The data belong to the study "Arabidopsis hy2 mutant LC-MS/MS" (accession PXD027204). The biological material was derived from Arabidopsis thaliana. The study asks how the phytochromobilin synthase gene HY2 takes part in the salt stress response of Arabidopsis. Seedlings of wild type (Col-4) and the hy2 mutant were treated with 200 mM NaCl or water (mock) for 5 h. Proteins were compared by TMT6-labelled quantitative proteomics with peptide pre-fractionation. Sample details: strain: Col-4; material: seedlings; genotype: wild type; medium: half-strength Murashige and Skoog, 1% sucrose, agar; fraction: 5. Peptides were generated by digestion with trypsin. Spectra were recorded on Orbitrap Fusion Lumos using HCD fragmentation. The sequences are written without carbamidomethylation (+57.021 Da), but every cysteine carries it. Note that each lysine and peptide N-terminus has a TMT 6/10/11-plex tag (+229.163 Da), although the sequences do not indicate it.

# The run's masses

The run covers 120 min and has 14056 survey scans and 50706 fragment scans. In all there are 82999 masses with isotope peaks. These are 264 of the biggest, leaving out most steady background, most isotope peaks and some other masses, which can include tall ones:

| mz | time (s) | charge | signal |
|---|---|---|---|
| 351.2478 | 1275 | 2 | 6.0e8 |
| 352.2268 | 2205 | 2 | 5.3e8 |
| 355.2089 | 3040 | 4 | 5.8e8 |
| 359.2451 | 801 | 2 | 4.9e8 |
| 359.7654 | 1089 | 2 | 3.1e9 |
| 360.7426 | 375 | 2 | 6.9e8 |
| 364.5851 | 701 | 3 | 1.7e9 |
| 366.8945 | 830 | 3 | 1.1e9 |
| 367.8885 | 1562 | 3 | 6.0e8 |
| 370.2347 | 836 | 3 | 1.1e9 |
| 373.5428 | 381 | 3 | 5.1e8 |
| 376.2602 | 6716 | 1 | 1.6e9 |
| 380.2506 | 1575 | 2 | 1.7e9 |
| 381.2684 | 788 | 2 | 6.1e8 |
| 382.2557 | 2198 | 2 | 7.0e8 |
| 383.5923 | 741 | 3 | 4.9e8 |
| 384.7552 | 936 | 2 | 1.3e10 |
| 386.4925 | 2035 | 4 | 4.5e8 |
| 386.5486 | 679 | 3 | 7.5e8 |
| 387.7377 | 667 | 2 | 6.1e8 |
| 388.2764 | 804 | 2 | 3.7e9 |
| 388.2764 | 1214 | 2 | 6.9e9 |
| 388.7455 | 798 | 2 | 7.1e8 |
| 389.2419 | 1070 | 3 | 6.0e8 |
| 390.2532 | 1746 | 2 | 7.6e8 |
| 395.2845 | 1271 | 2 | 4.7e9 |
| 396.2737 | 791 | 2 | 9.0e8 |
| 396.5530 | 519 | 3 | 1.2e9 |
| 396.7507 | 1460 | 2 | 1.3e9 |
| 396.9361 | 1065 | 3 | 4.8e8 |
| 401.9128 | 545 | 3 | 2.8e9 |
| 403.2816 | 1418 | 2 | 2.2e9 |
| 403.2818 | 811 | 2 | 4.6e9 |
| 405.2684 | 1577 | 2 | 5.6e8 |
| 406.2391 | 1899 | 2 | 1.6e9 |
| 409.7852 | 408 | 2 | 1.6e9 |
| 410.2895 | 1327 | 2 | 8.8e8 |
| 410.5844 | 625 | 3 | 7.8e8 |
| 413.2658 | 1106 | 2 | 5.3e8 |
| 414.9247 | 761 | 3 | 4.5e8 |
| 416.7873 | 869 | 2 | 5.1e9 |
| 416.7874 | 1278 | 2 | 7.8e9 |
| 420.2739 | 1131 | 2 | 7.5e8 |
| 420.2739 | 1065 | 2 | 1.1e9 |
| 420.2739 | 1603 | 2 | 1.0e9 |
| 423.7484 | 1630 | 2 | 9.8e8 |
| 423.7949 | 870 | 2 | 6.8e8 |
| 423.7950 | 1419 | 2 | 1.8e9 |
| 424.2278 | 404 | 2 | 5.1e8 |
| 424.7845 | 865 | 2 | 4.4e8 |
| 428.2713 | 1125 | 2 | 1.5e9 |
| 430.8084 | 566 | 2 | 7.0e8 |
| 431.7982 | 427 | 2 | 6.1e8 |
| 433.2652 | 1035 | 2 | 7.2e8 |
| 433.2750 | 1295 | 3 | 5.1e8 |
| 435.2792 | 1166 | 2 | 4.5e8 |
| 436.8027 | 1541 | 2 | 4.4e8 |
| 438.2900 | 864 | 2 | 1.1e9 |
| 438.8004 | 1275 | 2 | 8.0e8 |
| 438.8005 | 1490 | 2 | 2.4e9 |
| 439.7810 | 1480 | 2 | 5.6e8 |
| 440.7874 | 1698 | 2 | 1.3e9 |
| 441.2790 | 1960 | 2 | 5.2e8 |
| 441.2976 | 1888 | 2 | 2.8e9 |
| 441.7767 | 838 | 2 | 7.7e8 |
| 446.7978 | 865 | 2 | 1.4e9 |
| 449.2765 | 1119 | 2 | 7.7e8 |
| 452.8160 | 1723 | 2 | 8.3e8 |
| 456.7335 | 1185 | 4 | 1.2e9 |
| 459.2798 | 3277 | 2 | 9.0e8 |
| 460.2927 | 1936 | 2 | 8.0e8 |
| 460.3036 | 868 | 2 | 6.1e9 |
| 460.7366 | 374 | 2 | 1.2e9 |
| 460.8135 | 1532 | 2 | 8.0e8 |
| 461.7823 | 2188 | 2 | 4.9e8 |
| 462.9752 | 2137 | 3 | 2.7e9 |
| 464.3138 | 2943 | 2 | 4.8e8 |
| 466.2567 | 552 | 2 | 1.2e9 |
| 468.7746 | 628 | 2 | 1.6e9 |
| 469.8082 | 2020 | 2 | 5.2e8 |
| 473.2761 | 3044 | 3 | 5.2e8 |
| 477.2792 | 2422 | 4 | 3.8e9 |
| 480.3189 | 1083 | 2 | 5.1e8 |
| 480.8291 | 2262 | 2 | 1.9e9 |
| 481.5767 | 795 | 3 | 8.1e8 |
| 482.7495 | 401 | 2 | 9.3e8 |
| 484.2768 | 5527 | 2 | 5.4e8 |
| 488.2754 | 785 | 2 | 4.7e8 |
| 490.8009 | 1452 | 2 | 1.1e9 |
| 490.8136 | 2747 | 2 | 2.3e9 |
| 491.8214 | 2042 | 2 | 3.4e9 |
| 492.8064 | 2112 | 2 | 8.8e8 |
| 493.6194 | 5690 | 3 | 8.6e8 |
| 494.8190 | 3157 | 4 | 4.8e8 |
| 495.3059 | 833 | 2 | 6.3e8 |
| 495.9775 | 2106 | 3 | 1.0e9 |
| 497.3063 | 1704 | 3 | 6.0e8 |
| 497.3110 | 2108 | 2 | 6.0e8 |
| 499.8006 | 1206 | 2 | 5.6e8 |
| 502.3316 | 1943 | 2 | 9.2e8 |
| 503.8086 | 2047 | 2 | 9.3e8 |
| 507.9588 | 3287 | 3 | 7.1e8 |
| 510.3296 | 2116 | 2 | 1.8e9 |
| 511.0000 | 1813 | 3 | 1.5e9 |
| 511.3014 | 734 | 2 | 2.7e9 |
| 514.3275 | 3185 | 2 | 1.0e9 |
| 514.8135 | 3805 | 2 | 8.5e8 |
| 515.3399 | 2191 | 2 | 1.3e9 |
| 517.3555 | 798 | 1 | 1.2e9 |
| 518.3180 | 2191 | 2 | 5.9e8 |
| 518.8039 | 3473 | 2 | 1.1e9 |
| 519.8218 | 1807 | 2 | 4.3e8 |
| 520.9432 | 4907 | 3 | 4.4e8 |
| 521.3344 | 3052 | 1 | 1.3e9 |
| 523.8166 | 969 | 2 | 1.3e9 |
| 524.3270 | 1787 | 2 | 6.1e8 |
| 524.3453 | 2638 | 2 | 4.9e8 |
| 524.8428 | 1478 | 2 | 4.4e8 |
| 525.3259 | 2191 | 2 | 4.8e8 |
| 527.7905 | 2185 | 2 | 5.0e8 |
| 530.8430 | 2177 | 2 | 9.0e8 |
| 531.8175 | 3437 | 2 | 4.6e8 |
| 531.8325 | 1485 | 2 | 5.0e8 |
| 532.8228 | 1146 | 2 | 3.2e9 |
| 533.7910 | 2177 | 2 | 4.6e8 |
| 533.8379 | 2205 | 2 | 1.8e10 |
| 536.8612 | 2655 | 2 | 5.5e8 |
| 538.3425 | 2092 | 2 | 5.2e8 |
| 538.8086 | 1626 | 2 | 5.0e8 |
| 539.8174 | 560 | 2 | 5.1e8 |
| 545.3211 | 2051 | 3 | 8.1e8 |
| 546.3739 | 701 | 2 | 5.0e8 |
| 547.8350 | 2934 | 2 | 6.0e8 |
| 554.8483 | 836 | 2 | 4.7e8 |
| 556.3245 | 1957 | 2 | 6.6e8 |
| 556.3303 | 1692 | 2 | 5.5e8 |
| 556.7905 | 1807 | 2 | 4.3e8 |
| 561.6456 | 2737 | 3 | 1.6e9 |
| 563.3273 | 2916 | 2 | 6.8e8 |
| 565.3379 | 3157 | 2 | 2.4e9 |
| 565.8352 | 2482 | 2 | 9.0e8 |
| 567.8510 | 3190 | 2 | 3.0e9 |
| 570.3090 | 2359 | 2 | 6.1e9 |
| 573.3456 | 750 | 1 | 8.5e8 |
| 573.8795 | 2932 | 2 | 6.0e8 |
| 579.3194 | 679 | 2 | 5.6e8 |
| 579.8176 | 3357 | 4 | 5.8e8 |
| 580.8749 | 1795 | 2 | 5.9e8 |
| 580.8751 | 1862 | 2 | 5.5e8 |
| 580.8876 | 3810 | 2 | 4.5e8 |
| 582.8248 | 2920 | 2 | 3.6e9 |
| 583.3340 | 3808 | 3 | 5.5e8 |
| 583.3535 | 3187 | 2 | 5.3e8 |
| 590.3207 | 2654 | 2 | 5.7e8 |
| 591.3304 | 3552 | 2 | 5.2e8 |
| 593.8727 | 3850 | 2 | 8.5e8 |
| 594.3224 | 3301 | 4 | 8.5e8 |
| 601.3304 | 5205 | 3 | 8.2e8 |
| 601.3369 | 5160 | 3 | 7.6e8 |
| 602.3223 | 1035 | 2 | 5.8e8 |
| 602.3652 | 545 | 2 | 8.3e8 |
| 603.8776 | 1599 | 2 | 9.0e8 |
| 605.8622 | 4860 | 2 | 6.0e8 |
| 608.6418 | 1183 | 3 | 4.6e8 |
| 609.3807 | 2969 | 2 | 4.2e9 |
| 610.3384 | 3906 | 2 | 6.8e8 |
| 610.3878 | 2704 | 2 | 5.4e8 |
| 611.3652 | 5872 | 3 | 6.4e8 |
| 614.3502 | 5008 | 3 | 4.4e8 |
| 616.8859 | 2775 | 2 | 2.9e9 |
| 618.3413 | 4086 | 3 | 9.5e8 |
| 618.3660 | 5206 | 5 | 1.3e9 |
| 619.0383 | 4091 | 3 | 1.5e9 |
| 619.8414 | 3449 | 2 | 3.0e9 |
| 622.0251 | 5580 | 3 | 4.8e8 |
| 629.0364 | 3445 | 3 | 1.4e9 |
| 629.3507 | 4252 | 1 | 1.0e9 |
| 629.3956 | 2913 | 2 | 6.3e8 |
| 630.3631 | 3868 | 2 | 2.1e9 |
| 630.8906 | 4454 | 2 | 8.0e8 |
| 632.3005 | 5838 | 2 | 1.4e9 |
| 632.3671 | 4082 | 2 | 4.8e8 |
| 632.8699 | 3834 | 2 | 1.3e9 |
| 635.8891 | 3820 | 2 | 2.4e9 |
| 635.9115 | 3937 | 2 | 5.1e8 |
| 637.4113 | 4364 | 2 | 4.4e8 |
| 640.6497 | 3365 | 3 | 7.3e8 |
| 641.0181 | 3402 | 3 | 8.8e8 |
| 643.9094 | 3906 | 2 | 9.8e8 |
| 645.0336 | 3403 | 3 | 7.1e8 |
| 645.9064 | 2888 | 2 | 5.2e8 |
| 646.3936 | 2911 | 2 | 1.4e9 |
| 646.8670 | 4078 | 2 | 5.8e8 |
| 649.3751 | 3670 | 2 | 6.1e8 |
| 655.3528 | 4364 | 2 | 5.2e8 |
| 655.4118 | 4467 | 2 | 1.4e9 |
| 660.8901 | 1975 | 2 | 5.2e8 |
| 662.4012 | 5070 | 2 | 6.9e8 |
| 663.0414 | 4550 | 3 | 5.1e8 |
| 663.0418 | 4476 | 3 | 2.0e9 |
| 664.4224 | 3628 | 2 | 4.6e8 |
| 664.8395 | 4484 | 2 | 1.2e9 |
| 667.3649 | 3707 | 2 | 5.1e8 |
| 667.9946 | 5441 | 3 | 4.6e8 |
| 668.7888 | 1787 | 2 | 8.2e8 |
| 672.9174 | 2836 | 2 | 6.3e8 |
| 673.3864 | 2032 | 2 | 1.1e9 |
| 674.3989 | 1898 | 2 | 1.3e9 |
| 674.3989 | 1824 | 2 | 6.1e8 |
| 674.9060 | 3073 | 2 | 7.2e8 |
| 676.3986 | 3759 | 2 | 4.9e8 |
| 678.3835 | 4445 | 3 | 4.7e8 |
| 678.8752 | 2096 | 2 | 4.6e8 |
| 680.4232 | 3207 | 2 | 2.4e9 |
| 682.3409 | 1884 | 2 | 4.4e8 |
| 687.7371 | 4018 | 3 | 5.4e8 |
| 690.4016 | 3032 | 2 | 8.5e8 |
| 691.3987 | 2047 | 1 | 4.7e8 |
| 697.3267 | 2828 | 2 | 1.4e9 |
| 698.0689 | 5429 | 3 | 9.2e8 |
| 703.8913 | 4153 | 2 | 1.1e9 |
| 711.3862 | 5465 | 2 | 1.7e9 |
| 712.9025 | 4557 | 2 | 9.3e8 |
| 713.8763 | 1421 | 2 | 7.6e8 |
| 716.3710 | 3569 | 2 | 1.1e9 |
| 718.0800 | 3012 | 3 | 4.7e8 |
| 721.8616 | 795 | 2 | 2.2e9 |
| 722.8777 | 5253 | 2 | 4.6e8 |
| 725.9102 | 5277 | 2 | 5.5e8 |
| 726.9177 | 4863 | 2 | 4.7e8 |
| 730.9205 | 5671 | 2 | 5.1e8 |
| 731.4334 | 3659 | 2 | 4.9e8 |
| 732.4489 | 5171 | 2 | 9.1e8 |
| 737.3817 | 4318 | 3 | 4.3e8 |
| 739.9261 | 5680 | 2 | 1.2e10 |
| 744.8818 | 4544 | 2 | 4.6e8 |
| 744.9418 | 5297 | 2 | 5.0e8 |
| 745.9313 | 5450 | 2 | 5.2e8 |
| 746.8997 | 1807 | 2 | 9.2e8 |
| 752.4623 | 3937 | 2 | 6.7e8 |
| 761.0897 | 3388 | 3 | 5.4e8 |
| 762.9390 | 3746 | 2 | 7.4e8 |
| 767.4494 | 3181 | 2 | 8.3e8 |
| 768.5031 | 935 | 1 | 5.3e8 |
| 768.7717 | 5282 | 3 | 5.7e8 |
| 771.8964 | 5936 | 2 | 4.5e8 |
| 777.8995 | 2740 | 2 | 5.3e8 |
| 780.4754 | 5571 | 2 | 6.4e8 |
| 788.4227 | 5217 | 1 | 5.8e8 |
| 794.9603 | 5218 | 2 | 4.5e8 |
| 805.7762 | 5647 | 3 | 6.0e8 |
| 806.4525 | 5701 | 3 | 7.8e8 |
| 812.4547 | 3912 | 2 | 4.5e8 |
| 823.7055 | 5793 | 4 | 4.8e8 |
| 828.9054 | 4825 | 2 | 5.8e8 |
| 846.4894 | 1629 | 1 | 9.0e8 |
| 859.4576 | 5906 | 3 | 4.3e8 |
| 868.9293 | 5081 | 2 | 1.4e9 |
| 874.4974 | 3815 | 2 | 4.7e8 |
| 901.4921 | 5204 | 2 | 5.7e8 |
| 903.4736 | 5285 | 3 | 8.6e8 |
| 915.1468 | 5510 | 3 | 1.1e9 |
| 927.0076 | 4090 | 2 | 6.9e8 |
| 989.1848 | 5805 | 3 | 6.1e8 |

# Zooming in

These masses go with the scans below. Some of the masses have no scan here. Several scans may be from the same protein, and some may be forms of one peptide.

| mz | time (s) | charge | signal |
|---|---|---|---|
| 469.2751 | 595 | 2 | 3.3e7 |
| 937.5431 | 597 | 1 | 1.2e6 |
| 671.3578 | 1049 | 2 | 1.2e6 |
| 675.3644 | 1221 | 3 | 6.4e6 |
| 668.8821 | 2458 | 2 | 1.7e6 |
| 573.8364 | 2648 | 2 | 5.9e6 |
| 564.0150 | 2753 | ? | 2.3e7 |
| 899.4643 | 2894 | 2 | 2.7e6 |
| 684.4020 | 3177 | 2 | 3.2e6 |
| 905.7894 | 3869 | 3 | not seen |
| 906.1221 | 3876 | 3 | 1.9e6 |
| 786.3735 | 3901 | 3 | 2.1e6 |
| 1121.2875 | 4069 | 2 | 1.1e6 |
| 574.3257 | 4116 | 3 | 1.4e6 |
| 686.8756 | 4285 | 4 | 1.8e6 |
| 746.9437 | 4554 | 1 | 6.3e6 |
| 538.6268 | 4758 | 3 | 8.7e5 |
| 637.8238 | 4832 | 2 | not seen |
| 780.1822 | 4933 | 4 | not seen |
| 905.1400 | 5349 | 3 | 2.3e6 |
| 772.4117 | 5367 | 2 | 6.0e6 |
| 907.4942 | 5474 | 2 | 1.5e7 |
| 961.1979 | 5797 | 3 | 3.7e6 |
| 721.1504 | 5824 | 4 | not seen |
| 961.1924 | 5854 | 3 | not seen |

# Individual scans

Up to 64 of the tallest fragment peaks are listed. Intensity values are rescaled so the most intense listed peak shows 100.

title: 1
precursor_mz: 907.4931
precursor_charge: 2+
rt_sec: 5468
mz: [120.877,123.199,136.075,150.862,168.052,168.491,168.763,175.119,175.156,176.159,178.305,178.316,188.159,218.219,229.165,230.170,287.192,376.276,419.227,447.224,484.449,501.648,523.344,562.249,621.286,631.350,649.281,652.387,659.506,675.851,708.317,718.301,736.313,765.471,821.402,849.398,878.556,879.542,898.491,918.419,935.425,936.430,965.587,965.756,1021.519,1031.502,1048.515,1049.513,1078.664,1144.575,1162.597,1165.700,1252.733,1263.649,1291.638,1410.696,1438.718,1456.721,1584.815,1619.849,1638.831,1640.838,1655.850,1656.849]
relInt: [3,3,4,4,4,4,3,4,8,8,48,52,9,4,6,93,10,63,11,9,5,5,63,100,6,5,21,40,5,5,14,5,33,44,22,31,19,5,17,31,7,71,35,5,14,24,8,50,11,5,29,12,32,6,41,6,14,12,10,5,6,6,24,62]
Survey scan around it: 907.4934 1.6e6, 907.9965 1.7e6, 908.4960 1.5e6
Assignment: GCDSSLSILEFK (very strong, 99%)
Protein: Uncharacterized protein (AXX17_At3g56830, A0A178VJL9)
What each peak is: 230.17 tag ion, 287.19 b1, 376.28 y1, 419.23 a2, 447.22 b2, 523.34 y2, 562.25 b3, 621.29 a4, 649.28 b4, 652.39 y3, 708.32 a5, 718.30 b5-H2O, 736.31 b5, 765.47 y4, 821.40 a6, 849.40 b6, 878.56 y5, 898.49 prec-H2O 2+, 918.42 b7-H2O, 936.43 b7, 965.59 y6, 1021.52 a8, 1031.50 b8-H2O, 1049.51 b8, 1078.66 y7, 1162.60 b9, 1165.70 y8, 1252.73 y9, 1263.65 a10, 1291.64 b10, 1438.72 b11

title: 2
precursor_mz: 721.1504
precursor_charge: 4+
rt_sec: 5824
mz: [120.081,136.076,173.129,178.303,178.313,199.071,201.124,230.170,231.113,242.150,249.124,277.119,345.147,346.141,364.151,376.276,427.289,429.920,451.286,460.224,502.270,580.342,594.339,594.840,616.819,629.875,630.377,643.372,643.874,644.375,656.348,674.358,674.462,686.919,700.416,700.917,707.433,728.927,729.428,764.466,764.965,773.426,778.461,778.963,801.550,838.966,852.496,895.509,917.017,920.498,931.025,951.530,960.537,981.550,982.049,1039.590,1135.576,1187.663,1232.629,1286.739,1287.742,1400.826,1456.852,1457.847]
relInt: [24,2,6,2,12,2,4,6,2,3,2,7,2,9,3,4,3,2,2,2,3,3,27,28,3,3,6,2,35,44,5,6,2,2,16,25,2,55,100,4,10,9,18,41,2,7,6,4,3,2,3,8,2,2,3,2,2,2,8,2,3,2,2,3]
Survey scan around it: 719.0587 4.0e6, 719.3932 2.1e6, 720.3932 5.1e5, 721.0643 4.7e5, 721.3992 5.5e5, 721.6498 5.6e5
Assignment: DDITVFTALSKPPTSEFVNVSR (strong, 90%)
Protein: Elongation factor 1-delta 2 (At2g18110, Q9SI20)
What each peak is: 120.08 immonium F, 230.17 tag ion, 460.22 b2, 616.82 y11 2+, 656.35 b4-H2O, 674.36 b4, 773.43 b5, 838.97 y13 2+, 895.51 y14 2+, 920.50 b6, 931.03 y15 2+, 981.55 y16 2+, 982.05 y16 2+ M+1, 1135.58 y10, 1187.66 b9-H2O, 1232.63 y11

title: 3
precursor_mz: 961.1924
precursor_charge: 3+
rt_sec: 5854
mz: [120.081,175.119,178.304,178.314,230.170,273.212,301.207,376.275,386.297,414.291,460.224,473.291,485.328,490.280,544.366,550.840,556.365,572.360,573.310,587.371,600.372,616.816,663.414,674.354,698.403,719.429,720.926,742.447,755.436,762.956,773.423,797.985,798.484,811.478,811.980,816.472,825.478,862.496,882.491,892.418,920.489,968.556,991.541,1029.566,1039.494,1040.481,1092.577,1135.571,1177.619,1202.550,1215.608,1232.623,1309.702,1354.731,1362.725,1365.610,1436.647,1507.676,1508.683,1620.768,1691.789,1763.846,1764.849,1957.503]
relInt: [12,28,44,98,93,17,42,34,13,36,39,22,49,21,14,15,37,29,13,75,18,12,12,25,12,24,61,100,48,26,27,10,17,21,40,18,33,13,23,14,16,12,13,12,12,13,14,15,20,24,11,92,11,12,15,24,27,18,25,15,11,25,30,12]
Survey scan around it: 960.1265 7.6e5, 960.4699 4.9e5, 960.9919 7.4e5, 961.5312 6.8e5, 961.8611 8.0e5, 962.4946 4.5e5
The same neutral mass as scan 2, in a different charge state. Recurring here: that scan's b2, b4, b5, b6, y10, y11 and y11 2+.
Assignment: DDITVFTALSKPPTSEFVNVSR (strong, 90%)
Protein: Elongation factor 1-delta 2 (At2g18110, Q9SI20)
What each peak is: 120.08 immonium F, 175.12 y1, 230.17 tag ion, 460.22 b2, 573.31 b3, 616.82 y11 2+, 674.35 b4, 773.42 b5, 816.47 b11-H2O 2+, 825.48 b11 2+, 920.49 b6, 1092.58 b8, 1135.57 y10, 1215.61 y11-NH3, 1232.62 y11
Probable co-eluting peptide: ALAAYYFGSEEAMIR, 2+, precursor 960.99. Ions: 414.29 b2, 485.33 b3, 490.28 y4, 556.37 b4, 719.43 b5, 882.49 b6, 892.42 y8, 1029.57 b7, 1202.55 y10, 1365.61 y11, 1436.65 y12, 1507.68 y13, 1620.77 y14

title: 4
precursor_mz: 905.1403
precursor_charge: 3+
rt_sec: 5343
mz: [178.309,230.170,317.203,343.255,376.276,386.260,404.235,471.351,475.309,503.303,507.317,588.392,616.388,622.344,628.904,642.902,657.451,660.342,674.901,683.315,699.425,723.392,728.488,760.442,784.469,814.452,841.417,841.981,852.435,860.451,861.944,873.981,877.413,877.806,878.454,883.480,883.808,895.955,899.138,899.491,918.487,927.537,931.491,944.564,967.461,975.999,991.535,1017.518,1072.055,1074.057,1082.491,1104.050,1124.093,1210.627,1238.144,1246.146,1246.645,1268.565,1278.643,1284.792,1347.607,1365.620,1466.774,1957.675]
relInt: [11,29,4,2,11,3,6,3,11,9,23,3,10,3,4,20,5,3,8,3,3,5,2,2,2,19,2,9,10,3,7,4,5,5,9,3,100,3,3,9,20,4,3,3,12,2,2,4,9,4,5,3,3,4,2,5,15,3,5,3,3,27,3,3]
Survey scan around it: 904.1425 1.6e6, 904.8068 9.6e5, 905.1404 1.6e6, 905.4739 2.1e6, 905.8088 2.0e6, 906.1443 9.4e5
Assignment: SSVLM[+15.9949]DIKPWDDETDMK (very strong, 99%)
Protein: Elongation factor 1-delta 2 (At2g18110, Q9SI20)
What each peak is: 230.17 tag ion, 317.20 b1, 376.28 y1, 404.24 b2, 475.31 a3, 503.30 b3, 507.32 y2, 588.39 a4, 616.39 b4, 622.34 y3, 674.90 b8 2+, 683.32 y9 2+, 699.43 b5-CH4SO, 723.39 y4, 814.45 b6-CH4SO, 852.44 y5, 861.94 y10 2+, 873.98 b11 2+, 878.45 b6, 883.81 prec-CH4SO 3+, 899.14 prec-H2O 3+, 918.49 y11 2+, 927.54 b7-CH4SO, 931.49 b12 2+, 967.46 y6, 976.00 y12 2+, 991.54 b7, 1082.49 y7, 1104.05 b15 2+, 1268.57 y8, 1284.79 b8-CH4SO, 1347.61 y9-H2O, 1365.62 y9

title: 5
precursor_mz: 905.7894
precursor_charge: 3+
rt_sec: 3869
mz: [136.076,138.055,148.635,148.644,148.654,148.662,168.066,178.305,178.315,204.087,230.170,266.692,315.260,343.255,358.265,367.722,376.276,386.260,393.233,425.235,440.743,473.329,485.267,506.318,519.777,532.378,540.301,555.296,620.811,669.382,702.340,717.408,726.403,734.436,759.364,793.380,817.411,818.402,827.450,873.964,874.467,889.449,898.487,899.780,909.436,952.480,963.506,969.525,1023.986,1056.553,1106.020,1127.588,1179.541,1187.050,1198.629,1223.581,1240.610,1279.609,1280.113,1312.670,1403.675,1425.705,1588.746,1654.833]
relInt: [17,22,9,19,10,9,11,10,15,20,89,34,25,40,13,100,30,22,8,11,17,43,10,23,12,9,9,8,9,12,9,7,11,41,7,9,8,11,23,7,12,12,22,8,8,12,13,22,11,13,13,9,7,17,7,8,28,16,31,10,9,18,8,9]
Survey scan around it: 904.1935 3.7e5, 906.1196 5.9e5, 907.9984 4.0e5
Assignment: IYYGTAASAANYGGYGGN[+0.9840]SDRK (very strong, 99%)
Protein: Thylakoid lumenal 19 kDa protein, chloroplastic (At3g63540, P82658)
What each peak is: 136.08 immonium Y, 230.17 tag ion, 266.69 y2 2+, 315.26 a1, 343.26 b1, 358.27 y1-H2O, 367.72 y4 2+, 376.28 y1, 425.24 y5 2+, 506.32 b2, 532.38 y2, 620.81 y10 2+, 669.38 b3, 702.34 y11 2+, 717.41 y4-NH3, 726.40 b4, 734.44 y4, 759.36 y12 2+, 827.45 b5, 898.49 b6, 899.78 prec-H2O 3+, 909.44 y16 2+, 963.51 y7, 969.53 b7, 1023.99 y19 2+, 1056.55 b8, 1127.59 b9, 1187.05 y21 2+, 1198.63 b10, 1223.58 y10-NH3, 1240.61 y10, 1312.67 b11, 1403.68 y11, 1588.75 y13

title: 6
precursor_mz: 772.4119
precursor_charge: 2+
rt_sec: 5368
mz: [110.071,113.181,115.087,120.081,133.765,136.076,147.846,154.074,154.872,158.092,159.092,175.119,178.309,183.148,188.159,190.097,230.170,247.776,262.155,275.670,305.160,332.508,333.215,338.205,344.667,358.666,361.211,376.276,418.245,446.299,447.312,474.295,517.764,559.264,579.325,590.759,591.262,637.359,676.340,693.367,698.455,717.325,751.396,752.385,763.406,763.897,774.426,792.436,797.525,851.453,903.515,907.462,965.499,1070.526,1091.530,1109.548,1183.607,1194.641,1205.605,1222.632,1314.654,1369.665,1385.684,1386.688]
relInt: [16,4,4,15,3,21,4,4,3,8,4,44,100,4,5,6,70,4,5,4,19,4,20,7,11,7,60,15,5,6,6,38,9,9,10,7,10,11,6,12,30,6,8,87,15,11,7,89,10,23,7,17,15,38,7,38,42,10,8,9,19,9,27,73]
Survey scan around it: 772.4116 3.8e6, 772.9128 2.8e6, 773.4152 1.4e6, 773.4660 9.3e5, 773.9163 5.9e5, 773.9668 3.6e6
Assignment: MIYDVNSGLFR (very strong, 99%)
Protein: Wound-induced basic protein (At3g07230, A0A654F4Y0)
What each peak is: 120.08 immonium F, 136.08 immonium Y, 158.09 y1-NH3, 175.12 y1, 230.17 tag ion, 305.16 y2-NH3, 333.22 a1, 361.21 b1, 418.25 y3-NH3, 446.30 a2, 474.30 b2, 579.33 y5, 637.36 b3, 676.34 y6-NH3, 693.37 y6, 752.39 b4, 763.41 prec-H2O 2+, 763.90 prec-NH3 2+, 774.43 y7-H2O, 792.44 y7, 851.45 b5, 907.46 y8, 965.50 b6, 1070.53 y9, 1091.53 b8-H2O, 1109.55 b8, 1183.61 y10, 1194.64 a9, 1205.61 b9-NH3, 1222.63 b9

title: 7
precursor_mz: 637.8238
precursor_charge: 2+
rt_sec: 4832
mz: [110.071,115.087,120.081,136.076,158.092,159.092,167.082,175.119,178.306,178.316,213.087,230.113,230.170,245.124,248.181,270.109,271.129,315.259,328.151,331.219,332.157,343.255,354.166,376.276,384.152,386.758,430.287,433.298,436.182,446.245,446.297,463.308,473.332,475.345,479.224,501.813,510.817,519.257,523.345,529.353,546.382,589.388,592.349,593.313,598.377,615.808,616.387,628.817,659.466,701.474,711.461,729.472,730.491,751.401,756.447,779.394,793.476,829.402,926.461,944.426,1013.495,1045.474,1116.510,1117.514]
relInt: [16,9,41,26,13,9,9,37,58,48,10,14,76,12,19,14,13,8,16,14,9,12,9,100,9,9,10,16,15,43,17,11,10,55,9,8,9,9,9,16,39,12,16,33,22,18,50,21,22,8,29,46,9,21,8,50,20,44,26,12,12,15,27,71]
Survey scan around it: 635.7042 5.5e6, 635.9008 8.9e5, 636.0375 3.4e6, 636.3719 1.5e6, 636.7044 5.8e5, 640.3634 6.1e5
Assignment: TDFWFSSR (very strong, 99%)
Protein: Diacylglycerol O-acyltransferase 1 (DGAT1, Q9SLD2)
What each peak is: 120.08 immonium F, 158.09 y1-NH3, 159.09 immonium W, 175.12 y1, 230.17 tag ion, 245.12 y2-NH3, 331.22 b1, 332.16 y3-NH3, 446.25 b2, 479.22 y4-NH3, 593.31 b3, 628.82 prec-H2O 2+, 751.40 a4, 779.39 b4, 829.40 y6, 926.46 b5, 944.43 y7, 1013.50 b6

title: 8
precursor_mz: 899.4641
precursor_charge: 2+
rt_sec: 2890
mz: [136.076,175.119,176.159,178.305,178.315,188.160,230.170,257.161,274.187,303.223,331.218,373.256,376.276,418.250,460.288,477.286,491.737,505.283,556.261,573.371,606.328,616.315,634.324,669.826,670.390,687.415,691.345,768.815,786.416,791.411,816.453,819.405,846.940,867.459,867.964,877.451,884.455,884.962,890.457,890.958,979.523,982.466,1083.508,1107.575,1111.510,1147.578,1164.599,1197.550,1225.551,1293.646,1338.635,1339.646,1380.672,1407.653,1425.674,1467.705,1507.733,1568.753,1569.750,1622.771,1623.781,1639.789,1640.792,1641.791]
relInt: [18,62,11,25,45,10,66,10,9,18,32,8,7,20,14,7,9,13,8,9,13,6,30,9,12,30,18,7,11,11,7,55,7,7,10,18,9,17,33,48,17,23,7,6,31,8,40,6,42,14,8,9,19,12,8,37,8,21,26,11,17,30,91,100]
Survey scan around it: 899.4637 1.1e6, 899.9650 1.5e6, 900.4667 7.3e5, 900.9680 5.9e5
Assignment: TSSEGQYENISVVR (very strong, 99%)
Protein: tRNA (guanine-N(7)-)-methyltransferase (At5g24840, Q8GXB7)
What each peak is: 136.08 immonium Y, 175.12 y1, 230.17 tag ion, 257.16 y2-NH3, 274.19 y2, 303.22 a1, 331.22 b1, 373.26 y3, 418.25 b2, 460.29 y4, 477.29 a3, 505.28 b3, 573.37 y5, 606.33 a4, 616.32 b4-H2O, 634.32 b4, 670.39 y6-NH3, 687.42 y6, 691.35 b5, 791.41 a6, 816.45 y7, 819.41 b6, 890.46 prec-H2O 2+, 890.96 prec-H2O 2+ M+1, 979.52 y8, 982.47 b7, 1083.51 a8, 1107.58 y9, 1111.51 b8, 1147.58 y10-NH3, 1164.60 y10, 1197.55 a9, 1225.55 b9, 1293.65 y11, 1338.64 b10, 1339.65 b10 M+1, 1380.67 y12, 1407.65 b11-H2O, 1425.67 b11, 1467.71 y13

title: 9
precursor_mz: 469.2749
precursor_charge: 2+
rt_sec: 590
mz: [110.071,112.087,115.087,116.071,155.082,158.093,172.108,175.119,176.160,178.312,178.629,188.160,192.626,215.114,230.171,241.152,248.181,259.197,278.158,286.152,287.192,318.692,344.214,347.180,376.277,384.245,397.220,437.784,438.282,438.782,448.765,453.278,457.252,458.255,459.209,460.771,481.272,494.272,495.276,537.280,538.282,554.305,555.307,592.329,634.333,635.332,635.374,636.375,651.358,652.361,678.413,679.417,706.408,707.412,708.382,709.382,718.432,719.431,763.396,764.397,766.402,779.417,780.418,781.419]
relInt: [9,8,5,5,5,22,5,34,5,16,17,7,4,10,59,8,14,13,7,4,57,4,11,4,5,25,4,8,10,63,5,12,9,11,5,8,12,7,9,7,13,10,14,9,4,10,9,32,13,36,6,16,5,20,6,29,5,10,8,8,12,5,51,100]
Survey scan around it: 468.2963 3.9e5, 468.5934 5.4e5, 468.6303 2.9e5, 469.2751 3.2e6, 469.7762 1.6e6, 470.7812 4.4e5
Assignment: GPPPGAGR (very strong, 99%)
Protein: Serine/arginine-rich splicing factor RS2Z33 (RS2Z33, Q8VYA5)
What each peak is: 112.09 immonium R-NH3, 158.09 y1-NH3, 175.12 y1, 215.11 y2-NH3, 230.17 tag ion, 259.20 a1, 286.15 y3-NH3, 287.19 b1, 384.25 b2, 457.25 y5, 537.28 y6-NH3, 554.31 y6, 634.33 y7-NH3, 635.37 b5, 651.36 y7, 678.41 a6, 706.41 b6

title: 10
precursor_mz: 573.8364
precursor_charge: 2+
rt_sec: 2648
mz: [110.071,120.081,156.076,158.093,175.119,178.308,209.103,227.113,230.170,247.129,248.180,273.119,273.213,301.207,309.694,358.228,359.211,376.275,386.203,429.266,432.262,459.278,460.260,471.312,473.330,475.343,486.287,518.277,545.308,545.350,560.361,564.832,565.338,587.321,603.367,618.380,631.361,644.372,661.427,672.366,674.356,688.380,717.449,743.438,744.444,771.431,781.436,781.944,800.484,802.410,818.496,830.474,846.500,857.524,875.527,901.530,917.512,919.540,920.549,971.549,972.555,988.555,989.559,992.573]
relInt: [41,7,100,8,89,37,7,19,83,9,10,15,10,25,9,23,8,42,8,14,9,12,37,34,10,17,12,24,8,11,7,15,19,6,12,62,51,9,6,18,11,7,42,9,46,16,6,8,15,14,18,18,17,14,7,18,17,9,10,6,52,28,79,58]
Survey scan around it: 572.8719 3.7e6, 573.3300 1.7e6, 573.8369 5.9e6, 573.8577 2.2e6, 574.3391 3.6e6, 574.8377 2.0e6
Assignment: SSNILLDR (very strong, 99%)
Protein: Probable serine/threonine-protein kinase At1g01540 (At1g01540, Q3EDL4)
What each peak is: 158.09 y1-NH3, 175.12 y1, 230.17 tag ion, 273.12 y2-NH3, 386.20 y3-NH3, 518.28 b3, 564.83 prec-H2O 2+, 565.34 prec-H2O 2+ M+1, 603.37 a4, 631.36 b4, 743.44 y6, 744.44 b5, 830.47 y7, 857.52 b6, 972.56 b7

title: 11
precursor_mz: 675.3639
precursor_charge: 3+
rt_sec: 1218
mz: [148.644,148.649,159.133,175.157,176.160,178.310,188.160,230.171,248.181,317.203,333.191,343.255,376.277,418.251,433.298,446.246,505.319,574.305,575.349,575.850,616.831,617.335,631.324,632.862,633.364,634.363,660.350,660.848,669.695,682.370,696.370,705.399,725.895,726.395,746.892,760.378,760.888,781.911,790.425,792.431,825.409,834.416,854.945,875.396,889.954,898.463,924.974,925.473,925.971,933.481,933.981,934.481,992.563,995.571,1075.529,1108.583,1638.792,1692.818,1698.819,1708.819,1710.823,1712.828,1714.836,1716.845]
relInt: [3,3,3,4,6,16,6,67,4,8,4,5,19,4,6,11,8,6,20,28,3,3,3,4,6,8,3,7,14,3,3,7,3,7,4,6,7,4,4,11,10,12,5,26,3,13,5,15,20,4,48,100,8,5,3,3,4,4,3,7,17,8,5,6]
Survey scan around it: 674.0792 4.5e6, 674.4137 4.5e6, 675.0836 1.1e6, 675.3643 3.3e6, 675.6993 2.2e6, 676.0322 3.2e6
Assignment: SEQGEDKSAEEK (very strong, 99%)
Protein: Nucleosome assembly protein 1;2 (NAP1;2, Q9ZUP3)
What each peak is: 230.17 tag ion, 317.20 b1, 376.28 y1, 418.25 a2, 446.25 b2, 505.32 y2, 574.31 b3, 575.35 y6 2+, 575.85 y6 2+ M+1, 616.83 b7 2+, 617.34 y3-NH3, 631.32 b4, 632.86 y7 2+, 634.36 y3, 660.35 b8 2+, 669.70 prec-NH3 3+, 705.40 y4, 725.90 y9 2+, 792.43 y5, 875.40 b6

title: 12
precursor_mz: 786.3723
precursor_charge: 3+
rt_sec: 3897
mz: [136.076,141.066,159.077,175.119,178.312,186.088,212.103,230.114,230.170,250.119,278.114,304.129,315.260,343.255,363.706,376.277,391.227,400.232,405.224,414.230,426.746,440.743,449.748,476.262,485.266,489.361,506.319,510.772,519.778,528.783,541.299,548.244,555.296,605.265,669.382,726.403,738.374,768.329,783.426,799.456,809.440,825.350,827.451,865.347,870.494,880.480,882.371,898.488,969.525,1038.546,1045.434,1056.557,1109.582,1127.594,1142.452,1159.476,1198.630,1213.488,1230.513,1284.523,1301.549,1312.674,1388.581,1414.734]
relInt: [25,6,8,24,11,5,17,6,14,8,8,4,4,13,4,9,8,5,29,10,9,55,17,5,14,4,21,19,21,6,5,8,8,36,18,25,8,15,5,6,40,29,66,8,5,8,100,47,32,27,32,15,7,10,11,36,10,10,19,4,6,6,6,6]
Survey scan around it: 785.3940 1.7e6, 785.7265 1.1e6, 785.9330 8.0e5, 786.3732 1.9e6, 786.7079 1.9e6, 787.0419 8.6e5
Compared with scan 5, the neutral mass is about 358.25 Da lighter. The peaks in common include scan 5's b4, b5, b6, b7, b8, b9, b10 and b11. Shifted by that mass: scan 5's y7 to 605.27 (y6 here), y10 to 882.37 (y9 here), y11 to 1045.43 (y10 here), y13 to 1230.51 (y12 here).
Assignment: IYYGTAASAANYGGYGGNSDR (very strong, 99%)
Protein: Thylakoid lumenal 19 kDa protein, chloroplastic (At3g63540, P82658)
What each peak is: 136.08 immonium Y, 141.07 int(GT-H2O), 159.08 int(GT), 175.12 y1, 186.09 int(AN), 212.10 int(GTA-H2O), 230.11 int(GTA), 230.17 tag ion, 250.12 int(NY-CO), 278.11 int(NY), 315.26 a1, 343.26 b1, 506.32 b2, 548.24 y5, 605.27 y6, 669.38 b3, 726.40 b4, 768.33 y7, 799.46 a5, 809.44 b5-H2O, 825.35 y8, 827.45 b5, 865.35 y9-NH3, 870.49 a6, 880.48 b6-H2O, 882.37 y9, 898.49 b6, 969.53 b7, 1038.55 b8-H2O, 1045.43 y10, 1056.56 b8, 1109.58 b9-H2O, 1127.59 b9, 1142.45 y11-NH3, 1159.48 y11, 1198.63 b10, 1213.49 y12-NH3, 1230.51 y12, 1284.52 y13-NH3, 1301.55 y13, 1312.67 b11, 1388.58 y14

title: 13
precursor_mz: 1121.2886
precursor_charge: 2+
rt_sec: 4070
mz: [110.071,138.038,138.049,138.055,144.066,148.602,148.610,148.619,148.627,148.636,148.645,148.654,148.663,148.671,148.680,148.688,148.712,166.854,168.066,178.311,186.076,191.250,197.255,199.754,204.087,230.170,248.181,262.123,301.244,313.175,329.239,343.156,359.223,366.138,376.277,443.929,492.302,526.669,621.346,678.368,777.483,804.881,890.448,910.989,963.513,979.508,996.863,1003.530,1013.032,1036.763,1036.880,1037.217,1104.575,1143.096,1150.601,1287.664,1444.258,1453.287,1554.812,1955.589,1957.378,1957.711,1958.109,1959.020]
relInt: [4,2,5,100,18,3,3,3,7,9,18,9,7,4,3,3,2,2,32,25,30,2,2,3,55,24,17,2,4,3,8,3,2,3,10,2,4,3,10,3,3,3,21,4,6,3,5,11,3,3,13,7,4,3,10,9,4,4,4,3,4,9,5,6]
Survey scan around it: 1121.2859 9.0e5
Assignment: unassigned

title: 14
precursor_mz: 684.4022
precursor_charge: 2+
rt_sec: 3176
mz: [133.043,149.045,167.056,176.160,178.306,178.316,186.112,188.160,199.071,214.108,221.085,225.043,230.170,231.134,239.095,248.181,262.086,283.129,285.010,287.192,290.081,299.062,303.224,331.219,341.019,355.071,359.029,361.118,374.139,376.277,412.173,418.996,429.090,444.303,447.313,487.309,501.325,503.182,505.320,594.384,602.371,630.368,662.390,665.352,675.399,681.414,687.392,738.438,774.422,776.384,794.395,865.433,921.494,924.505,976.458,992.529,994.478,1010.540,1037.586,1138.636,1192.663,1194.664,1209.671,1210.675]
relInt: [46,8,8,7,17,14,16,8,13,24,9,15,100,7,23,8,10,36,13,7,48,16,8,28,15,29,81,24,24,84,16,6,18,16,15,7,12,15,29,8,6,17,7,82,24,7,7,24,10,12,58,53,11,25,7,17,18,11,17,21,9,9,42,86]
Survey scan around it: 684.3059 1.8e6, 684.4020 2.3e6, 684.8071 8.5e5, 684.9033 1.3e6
Assignment: TLGEGSFAK (very strong, 99%)
Protein: CBL-interacting serine/threonine-protein kinase 9 (CIPK9, Q9MAM1)
What each peak is: 230.17 tag ion, 303.22 a1, 331.22 b1, 376.28 y1, 444.30 b2, 447.31 y2, 501.33 b3, 594.38 y3, 602.37 a4, 630.37 b4, 675.40 prec-H2O 2+, 681.41 y4, 687.39 b5, 738.44 y5, 774.42 b6, 921.49 b7, 924.51 y7, 992.53 b8, 1037.59 y8

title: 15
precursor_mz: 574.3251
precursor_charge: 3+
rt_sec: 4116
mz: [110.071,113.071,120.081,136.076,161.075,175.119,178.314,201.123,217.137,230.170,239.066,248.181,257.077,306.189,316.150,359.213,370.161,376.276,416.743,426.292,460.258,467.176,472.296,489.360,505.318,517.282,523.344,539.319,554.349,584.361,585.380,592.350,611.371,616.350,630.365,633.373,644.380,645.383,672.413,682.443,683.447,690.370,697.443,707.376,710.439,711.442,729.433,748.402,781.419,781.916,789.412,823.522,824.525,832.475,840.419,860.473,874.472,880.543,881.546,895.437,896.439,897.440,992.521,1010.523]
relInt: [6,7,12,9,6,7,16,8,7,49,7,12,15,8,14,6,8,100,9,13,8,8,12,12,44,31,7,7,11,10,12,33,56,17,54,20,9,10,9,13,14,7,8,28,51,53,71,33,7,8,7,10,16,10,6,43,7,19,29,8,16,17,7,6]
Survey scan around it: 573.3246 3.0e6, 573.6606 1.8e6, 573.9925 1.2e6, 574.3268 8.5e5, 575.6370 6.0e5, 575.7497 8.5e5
Assignment: TADIVMIDQEK (weak, 50%); alternatively TADIVMLDQEK (weak, 50%)
Mass alone cannot separate the I and L versions.
Protein: COP1-interacting protein 4.1 (CIP41, F4JHQ0)
What each peak is (best match): 230.17 tag ion, 376.28 y1, 505.32 y2, 517.28 b3, 616.35 y3-NH3, 630.37 b4, 633.37 y3, 729.43 b5, 748.40 y4, 832.48 a6, 860.47 b6, 992.52 y6

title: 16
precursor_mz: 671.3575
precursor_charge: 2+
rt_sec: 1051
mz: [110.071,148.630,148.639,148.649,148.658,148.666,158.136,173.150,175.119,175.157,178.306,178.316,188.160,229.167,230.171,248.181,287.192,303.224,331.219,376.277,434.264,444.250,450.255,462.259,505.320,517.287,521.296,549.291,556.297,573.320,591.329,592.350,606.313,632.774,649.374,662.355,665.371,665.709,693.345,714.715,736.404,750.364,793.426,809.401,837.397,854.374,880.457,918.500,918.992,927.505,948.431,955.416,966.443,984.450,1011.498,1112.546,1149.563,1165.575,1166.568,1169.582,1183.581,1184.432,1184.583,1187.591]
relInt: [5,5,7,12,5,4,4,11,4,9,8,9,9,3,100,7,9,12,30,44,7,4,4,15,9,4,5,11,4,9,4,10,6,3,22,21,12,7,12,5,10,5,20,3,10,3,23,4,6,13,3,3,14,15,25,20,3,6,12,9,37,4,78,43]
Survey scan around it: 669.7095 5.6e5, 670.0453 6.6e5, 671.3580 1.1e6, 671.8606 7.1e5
Assignment: TMSGSGSEK (very strong, 99%)
Protein: Cellulose synthase-like protein B3 (CSLB3, Q8RX83)
What each peak is: 230.17 tag ion, 303.22 a1, 331.22 b1, 376.28 y1, 434.26 a2, 444.25 b2-H2O, 462.26 b2, 505.32 y2, 521.30 a3, 549.29 b3, 592.35 y3, 606.31 b4, 649.37 y4, 662.36 prec-H2O 2+, 693.35 b5, 736.40 y5, 750.36 b6, 793.43 y6, 809.40 a7, 837.40 b7, 880.46 y7, 948.43 b8-H2O, 966.44 b8, 1011.50 y8

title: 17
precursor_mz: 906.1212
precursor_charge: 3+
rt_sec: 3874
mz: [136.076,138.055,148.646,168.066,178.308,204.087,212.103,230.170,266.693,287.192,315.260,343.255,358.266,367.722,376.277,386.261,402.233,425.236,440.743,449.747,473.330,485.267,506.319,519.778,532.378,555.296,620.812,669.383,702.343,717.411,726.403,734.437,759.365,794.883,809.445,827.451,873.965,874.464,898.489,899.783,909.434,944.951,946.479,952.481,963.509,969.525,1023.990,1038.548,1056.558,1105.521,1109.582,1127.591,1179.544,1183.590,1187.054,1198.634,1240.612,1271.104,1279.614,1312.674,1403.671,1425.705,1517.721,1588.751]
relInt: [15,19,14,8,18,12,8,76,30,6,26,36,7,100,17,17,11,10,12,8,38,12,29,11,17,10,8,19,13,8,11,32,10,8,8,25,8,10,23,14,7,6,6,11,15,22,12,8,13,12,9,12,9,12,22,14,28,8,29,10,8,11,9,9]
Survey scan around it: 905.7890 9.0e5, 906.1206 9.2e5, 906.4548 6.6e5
Assignment: IYYGTAASAANYGGYGGN[+0.9840]SDRK isolated at M+1 (strong, 90%)
Protein: Thylakoid lumenal 19 kDa protein, chloroplastic (At3g63540, P82658)
What each peak is: 136.08 immonium Y, 230.17 tag ion, 266.69 y2 2+, 315.26 a1, 343.26 b1, 358.27 y1-H2O, 367.72 y4 2+, 376.28 y1, 425.24 y5 2+, 506.32 b2, 532.38 y2, 620.81 y10 2+, 669.38 b3, 702.34 y11 2+, 717.41 y4-NH3, 726.40 b4, 734.44 y4, 759.37 y12 2+, 794.88 y13 2+, 809.45 b5-H2O, 827.45 b5, 898.49 b6, 899.78 prec-H2O 3+, 909.43 y16 2+, 944.95 y17 2+, 946.48 y7-NH3, 963.51 y7, 969.53 b7, 1023.99 y19 2+, 1038.55 b8-H2O, 1056.56 b8, 1105.52 y20 2+, 1109.58 b9-H2O, 1127.59 b9, 1183.59 y9, 1187.05 y21 2+, 1198.63 b10, 1240.61 y10, 1312.67 b11, 1403.67 y11, 1517.72 y12, 1588.75 y13

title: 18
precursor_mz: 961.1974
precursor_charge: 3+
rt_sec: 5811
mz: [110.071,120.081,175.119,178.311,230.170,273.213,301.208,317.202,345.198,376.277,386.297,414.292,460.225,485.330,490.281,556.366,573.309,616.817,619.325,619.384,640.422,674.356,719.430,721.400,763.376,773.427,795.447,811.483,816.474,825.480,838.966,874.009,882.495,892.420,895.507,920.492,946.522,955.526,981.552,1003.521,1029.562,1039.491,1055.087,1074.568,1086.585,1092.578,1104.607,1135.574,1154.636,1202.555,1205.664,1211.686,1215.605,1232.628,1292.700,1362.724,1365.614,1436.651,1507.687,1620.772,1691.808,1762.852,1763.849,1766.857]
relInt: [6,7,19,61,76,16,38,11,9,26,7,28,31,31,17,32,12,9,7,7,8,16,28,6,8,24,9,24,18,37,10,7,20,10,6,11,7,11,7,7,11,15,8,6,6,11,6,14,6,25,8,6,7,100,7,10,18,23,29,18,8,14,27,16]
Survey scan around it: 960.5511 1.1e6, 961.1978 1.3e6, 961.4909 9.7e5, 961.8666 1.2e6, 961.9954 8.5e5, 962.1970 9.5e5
Same neutral mass as scan 2, in a different charge state and at about the same time. Recurring here: that scan's b5, b6, y10, y11, y11 2+, y13 2+, y14 2+ and y16 2+.
Assignment: DDITVFTALSKPPTSEFVNVSR (very strong, 99%)
Protein: Elongation factor 1-delta 2 (At2g18110, Q9SI20)
What each peak is: 120.08 immonium F, 175.12 y1, 230.17 tag ion, 317.20 a1, 345.20 b1, 460.23 b2, 573.31 b3, 616.82 y11 2+, 674.36 b4, 721.40 y6, 773.43 b5, 795.45 y12 2+, 816.47 b11-H2O 2+, 825.48 b11 2+, 838.97 y13 2+, 874.01 b12 2+, 895.51 y14 2+, 920.49 b6, 955.53 prec-NH3 3+, 981.55 y16 2+, 1055.09 y17 2+, 1074.57 b8-H2O, 1092.58 b8, 1104.61 y18 2+, 1135.57 y10, 1154.64 b17 2+, 1205.66 b9, 1211.69 y20 2+, 1215.61 y11-NH3, 1232.63 y11, 1292.70 b10
Probable co-eluting peptide: ALAAYYFGSEEAMIR, 2+, precursor 960.99. Ions: 414.29 b2, 485.33 b3, 490.28 y4, 556.37 b4, 619.33 y5, 719.43 b5, 882.50 b6, 892.42 y8, 1029.56 b7, 1039.49 y9, 1086.59 b8, 1202.56 y10, 1365.61 y11, 1436.65 y12, 1507.69 y13, 1620.77 y14

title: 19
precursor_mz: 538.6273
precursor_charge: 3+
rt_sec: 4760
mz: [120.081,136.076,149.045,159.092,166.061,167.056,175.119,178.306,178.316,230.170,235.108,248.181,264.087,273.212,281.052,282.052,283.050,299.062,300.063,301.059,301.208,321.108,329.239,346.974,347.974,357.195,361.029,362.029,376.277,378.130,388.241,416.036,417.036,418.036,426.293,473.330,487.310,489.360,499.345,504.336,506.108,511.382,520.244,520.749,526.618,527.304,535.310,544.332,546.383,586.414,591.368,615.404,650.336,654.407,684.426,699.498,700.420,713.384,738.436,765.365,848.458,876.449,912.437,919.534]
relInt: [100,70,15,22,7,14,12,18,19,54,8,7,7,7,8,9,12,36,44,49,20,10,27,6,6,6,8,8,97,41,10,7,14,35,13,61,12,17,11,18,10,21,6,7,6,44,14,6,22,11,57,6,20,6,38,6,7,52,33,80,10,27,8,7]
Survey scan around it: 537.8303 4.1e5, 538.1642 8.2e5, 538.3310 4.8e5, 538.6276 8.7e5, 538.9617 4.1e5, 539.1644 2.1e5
Assignment: APEWYFSQK (strong, 90%)
Protein: Probable cellulose synthase A catalytic subunit 9 [UDP-forming] (CESA9, Q9SJ22) (or a close relative)
What each peak is: 120.08 immonium F, 136.08 immonium Y, 159.09 immonium W, 230.17 tag ion, 273.21 a1, 301.21 b1, 376.28 y1, 487.31 y2-NH3, 504.34 y2, 527.30 b3, 591.37 y3, 713.38 b4, 738.44 y4, 848.46 a5, 876.45 b5

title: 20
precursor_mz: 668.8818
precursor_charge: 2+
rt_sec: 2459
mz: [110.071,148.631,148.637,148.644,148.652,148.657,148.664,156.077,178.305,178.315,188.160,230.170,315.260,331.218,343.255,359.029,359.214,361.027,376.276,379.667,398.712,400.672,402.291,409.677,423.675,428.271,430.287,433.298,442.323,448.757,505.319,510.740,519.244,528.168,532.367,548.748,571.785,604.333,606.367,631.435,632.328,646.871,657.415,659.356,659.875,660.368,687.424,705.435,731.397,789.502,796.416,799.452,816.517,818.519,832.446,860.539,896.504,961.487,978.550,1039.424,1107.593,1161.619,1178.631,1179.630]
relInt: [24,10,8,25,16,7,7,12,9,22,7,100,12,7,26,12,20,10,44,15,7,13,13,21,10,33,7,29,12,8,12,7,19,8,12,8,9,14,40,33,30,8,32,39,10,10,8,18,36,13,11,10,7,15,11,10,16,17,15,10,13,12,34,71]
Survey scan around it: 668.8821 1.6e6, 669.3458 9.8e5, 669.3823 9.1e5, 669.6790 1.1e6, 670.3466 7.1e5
Assignment: ECLVTEK (very strong, 99%)
Protein: CBL-interacting serine/threonine-protein kinase 9 (CIPK9, Q9MAM1)
What each peak is: 230.17 tag ion, 331.22 a1, 359.21 b1, 376.28 y1, 505.32 y2, 519.24 b2, 604.33 a3, 606.37 y3, 632.33 b3, 659.88 prec-H2O 2+, 660.37 prec-NH3 2+, 687.42 y4-H2O, 705.44 y4, 731.40 b4, 818.52 y5, 832.45 b5, 961.49 b6, 978.55 y6

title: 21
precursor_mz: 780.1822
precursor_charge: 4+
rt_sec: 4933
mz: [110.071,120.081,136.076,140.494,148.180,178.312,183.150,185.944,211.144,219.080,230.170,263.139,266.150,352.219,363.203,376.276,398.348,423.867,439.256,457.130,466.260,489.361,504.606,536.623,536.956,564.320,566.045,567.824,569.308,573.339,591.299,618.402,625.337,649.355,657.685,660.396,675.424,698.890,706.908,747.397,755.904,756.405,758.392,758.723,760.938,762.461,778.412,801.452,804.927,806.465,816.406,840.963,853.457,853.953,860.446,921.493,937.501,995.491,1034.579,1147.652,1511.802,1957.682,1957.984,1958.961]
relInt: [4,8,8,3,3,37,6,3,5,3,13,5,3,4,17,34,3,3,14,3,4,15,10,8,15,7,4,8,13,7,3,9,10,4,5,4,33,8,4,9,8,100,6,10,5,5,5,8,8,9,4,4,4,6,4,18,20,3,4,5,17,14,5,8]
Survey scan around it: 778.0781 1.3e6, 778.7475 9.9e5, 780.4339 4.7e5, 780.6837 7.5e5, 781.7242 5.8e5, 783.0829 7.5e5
Assignment: THHGKDYVDPPPAPLLDMGELK (very strong, 99%)
Protein: Aquaporin PIP2-7 (PIP2-7, P93004)
What each peak is: 110.07 immonium H, 136.08 immonium Y, 183.15 int(PL-CO), 211.14 int(PL), 230.17 tag ion, 263.14 int(YV), 266.15 int(PPA), 363.20 int(PPPA), 376.28 y1, 439.26 int(PLLD), 466.26 b8 3+, 489.36 y2, 504.61 b9 3+, 536.96 b10 3+, 567.82 b6 2+, 569.31 b11 3+, 573.34 int(PPPAPL), 618.40 y3, 625.34 b13 3+, 649.36 b7 2+, 657.69 b14 3+, 675.42 y4, 698.89 b8 2+, 706.91 y11 2+, 747.40 b9-H2O 2+, 756.41 b9 2+, 804.93 b10 2+, 806.47 y5, 853.46 b11 2+, 853.95 b11 2+ M+1, 921.49 y6, 937.50 b13 2+, 1034.58 y7, 1147.65 y8, 1511.80 b9

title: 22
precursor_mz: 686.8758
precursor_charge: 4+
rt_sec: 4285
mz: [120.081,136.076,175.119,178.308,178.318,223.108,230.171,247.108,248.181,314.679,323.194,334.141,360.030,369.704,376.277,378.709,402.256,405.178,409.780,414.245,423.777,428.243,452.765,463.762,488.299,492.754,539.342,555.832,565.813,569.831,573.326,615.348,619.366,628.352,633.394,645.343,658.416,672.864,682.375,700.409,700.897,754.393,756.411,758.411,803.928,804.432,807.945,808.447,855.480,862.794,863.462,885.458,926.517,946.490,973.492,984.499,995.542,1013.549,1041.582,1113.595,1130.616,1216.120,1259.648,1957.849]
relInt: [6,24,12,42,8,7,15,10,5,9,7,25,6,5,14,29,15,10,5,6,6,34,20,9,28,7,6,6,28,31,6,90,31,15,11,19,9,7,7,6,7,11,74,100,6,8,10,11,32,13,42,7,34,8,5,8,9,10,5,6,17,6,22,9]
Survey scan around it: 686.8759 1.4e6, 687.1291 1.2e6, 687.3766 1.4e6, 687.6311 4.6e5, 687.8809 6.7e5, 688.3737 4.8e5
Assignment: KTSAEYVYDVPEGWKER (very strong, 99%)
Protein: Thylakoid lumenal 19 kDa protein, chloroplastic (At3g63540, P82658)
What each peak is: 136.08 immonium Y, 175.12 y1, 230.17 tag ion, 423.78 b4 2+, 452.77 y5 2+, 488.30 b5 2+, 565.81 y7 2+, 569.83 b6 2+, 615.35 y8 2+, 619.37 b7 2+, 672.86 y9 2+, 682.38 prec-H2O 4+, 700.90 b8 2+, 754.39 y10 2+, 758.41 b9 2+, 803.93 y11 2+, 804.43 y11 2+ M+1, 807.95 b10 2+, 808.45 b10 2+ M+1, 885.46 y12 2+, 1113.60 y7-NH3, 1130.62 y7

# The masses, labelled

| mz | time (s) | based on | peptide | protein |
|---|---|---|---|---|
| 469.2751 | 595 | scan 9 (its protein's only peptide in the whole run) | GPPPGAGR | RS2Z33 (rests on one peptide) |
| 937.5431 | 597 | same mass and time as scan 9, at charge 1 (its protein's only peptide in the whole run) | GPPPGAGR | RS2Z33 (rests on one peptide) |
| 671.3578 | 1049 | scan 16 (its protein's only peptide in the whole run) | TMSGSGSEK | CSLB3 (rests on one peptide) |
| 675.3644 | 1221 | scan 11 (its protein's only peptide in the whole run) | SEQGEDKSAEEK | NAP1;2 (rests on one peptide) |
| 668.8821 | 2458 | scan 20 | ECLVTEK | CIPK9 |
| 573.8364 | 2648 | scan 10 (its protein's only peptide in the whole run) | SSNILLDR | At1g01540 (rests on one peptide) |
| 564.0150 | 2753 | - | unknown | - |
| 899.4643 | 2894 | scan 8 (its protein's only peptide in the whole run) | TSSEGQYENISVVR | At5g24840 (rests on one peptide) |
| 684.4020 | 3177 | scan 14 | TLGEGSFAK | CIPK9 |
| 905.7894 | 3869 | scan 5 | IYYGTAASAANYGGYGGN[+0.9840]SDRK | At3g63540 |
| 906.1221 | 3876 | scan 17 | IYYGTAASAANYGGYGGN[+0.9840]SDRK isolated at M+1 | At3g63540 |
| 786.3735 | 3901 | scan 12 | IYYGTAASAANYGGYGGNSDR | At3g63540 |
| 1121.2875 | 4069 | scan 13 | unknown | - |
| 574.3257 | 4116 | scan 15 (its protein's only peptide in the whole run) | TADIVMIDQEK (I or L uncertain) | CIP41 (rests on one peptide) |
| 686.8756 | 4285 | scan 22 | KTSAEYVYDVPEGWKER | At3g63540 |
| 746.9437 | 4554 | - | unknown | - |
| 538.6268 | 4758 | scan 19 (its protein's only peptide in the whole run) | APEWYFSQK | CESA9 (or a close relative) (rests on one peptide) |
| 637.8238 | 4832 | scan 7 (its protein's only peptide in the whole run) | TDFWFSSR | DGAT1 (rests on one peptide) |
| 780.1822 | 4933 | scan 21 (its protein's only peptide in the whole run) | THHGKDYVDPPPAPLLDMGELK | PIP2-7 (rests on one peptide) |
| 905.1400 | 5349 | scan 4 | SSVLM[+15.9949]DIKPWDDETDMK | At2g18110 |
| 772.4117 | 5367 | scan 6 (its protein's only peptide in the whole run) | MIYDVNSGLFR | Wound-induced basic protein (A0A654F4Y0) (rests on one peptide) |
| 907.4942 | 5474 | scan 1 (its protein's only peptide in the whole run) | GCDSSLSILEFK | Uncharacterized protein (A0A178VJL9) (rests on one peptide) |
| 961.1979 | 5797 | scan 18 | DDITVFTALSKPPTSEFVNVSR | At2g18110 |
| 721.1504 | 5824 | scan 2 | DDITVFTALSKPPTSEFVNVSR | At2g18110 |
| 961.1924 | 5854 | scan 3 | DDITVFTALSKPPTSEFVNVSR | At2g18110 |

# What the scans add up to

- Scans 2, 3, 4 and 18: 2 peptides of Elongation factor 1-delta 2 (At2g18110, Q9SI20). These scans cover residues 34-55 and 143-159 of its 231 residues.
- Scans 5, 12, 17 and 22: 3 peptides of Thylakoid lumenal 19 kDa protein, chloroplastic (At3g63540, P82658). These scans cover residues 60-97 of its 229 residues.
- Scans 14 and 20: 2 peptides of CBL-interacting serine/threonine-protein kinase 9 (CIPK9, Q9MAM1). These scans cover residues 24-32 and 304-310 of its 447 residues.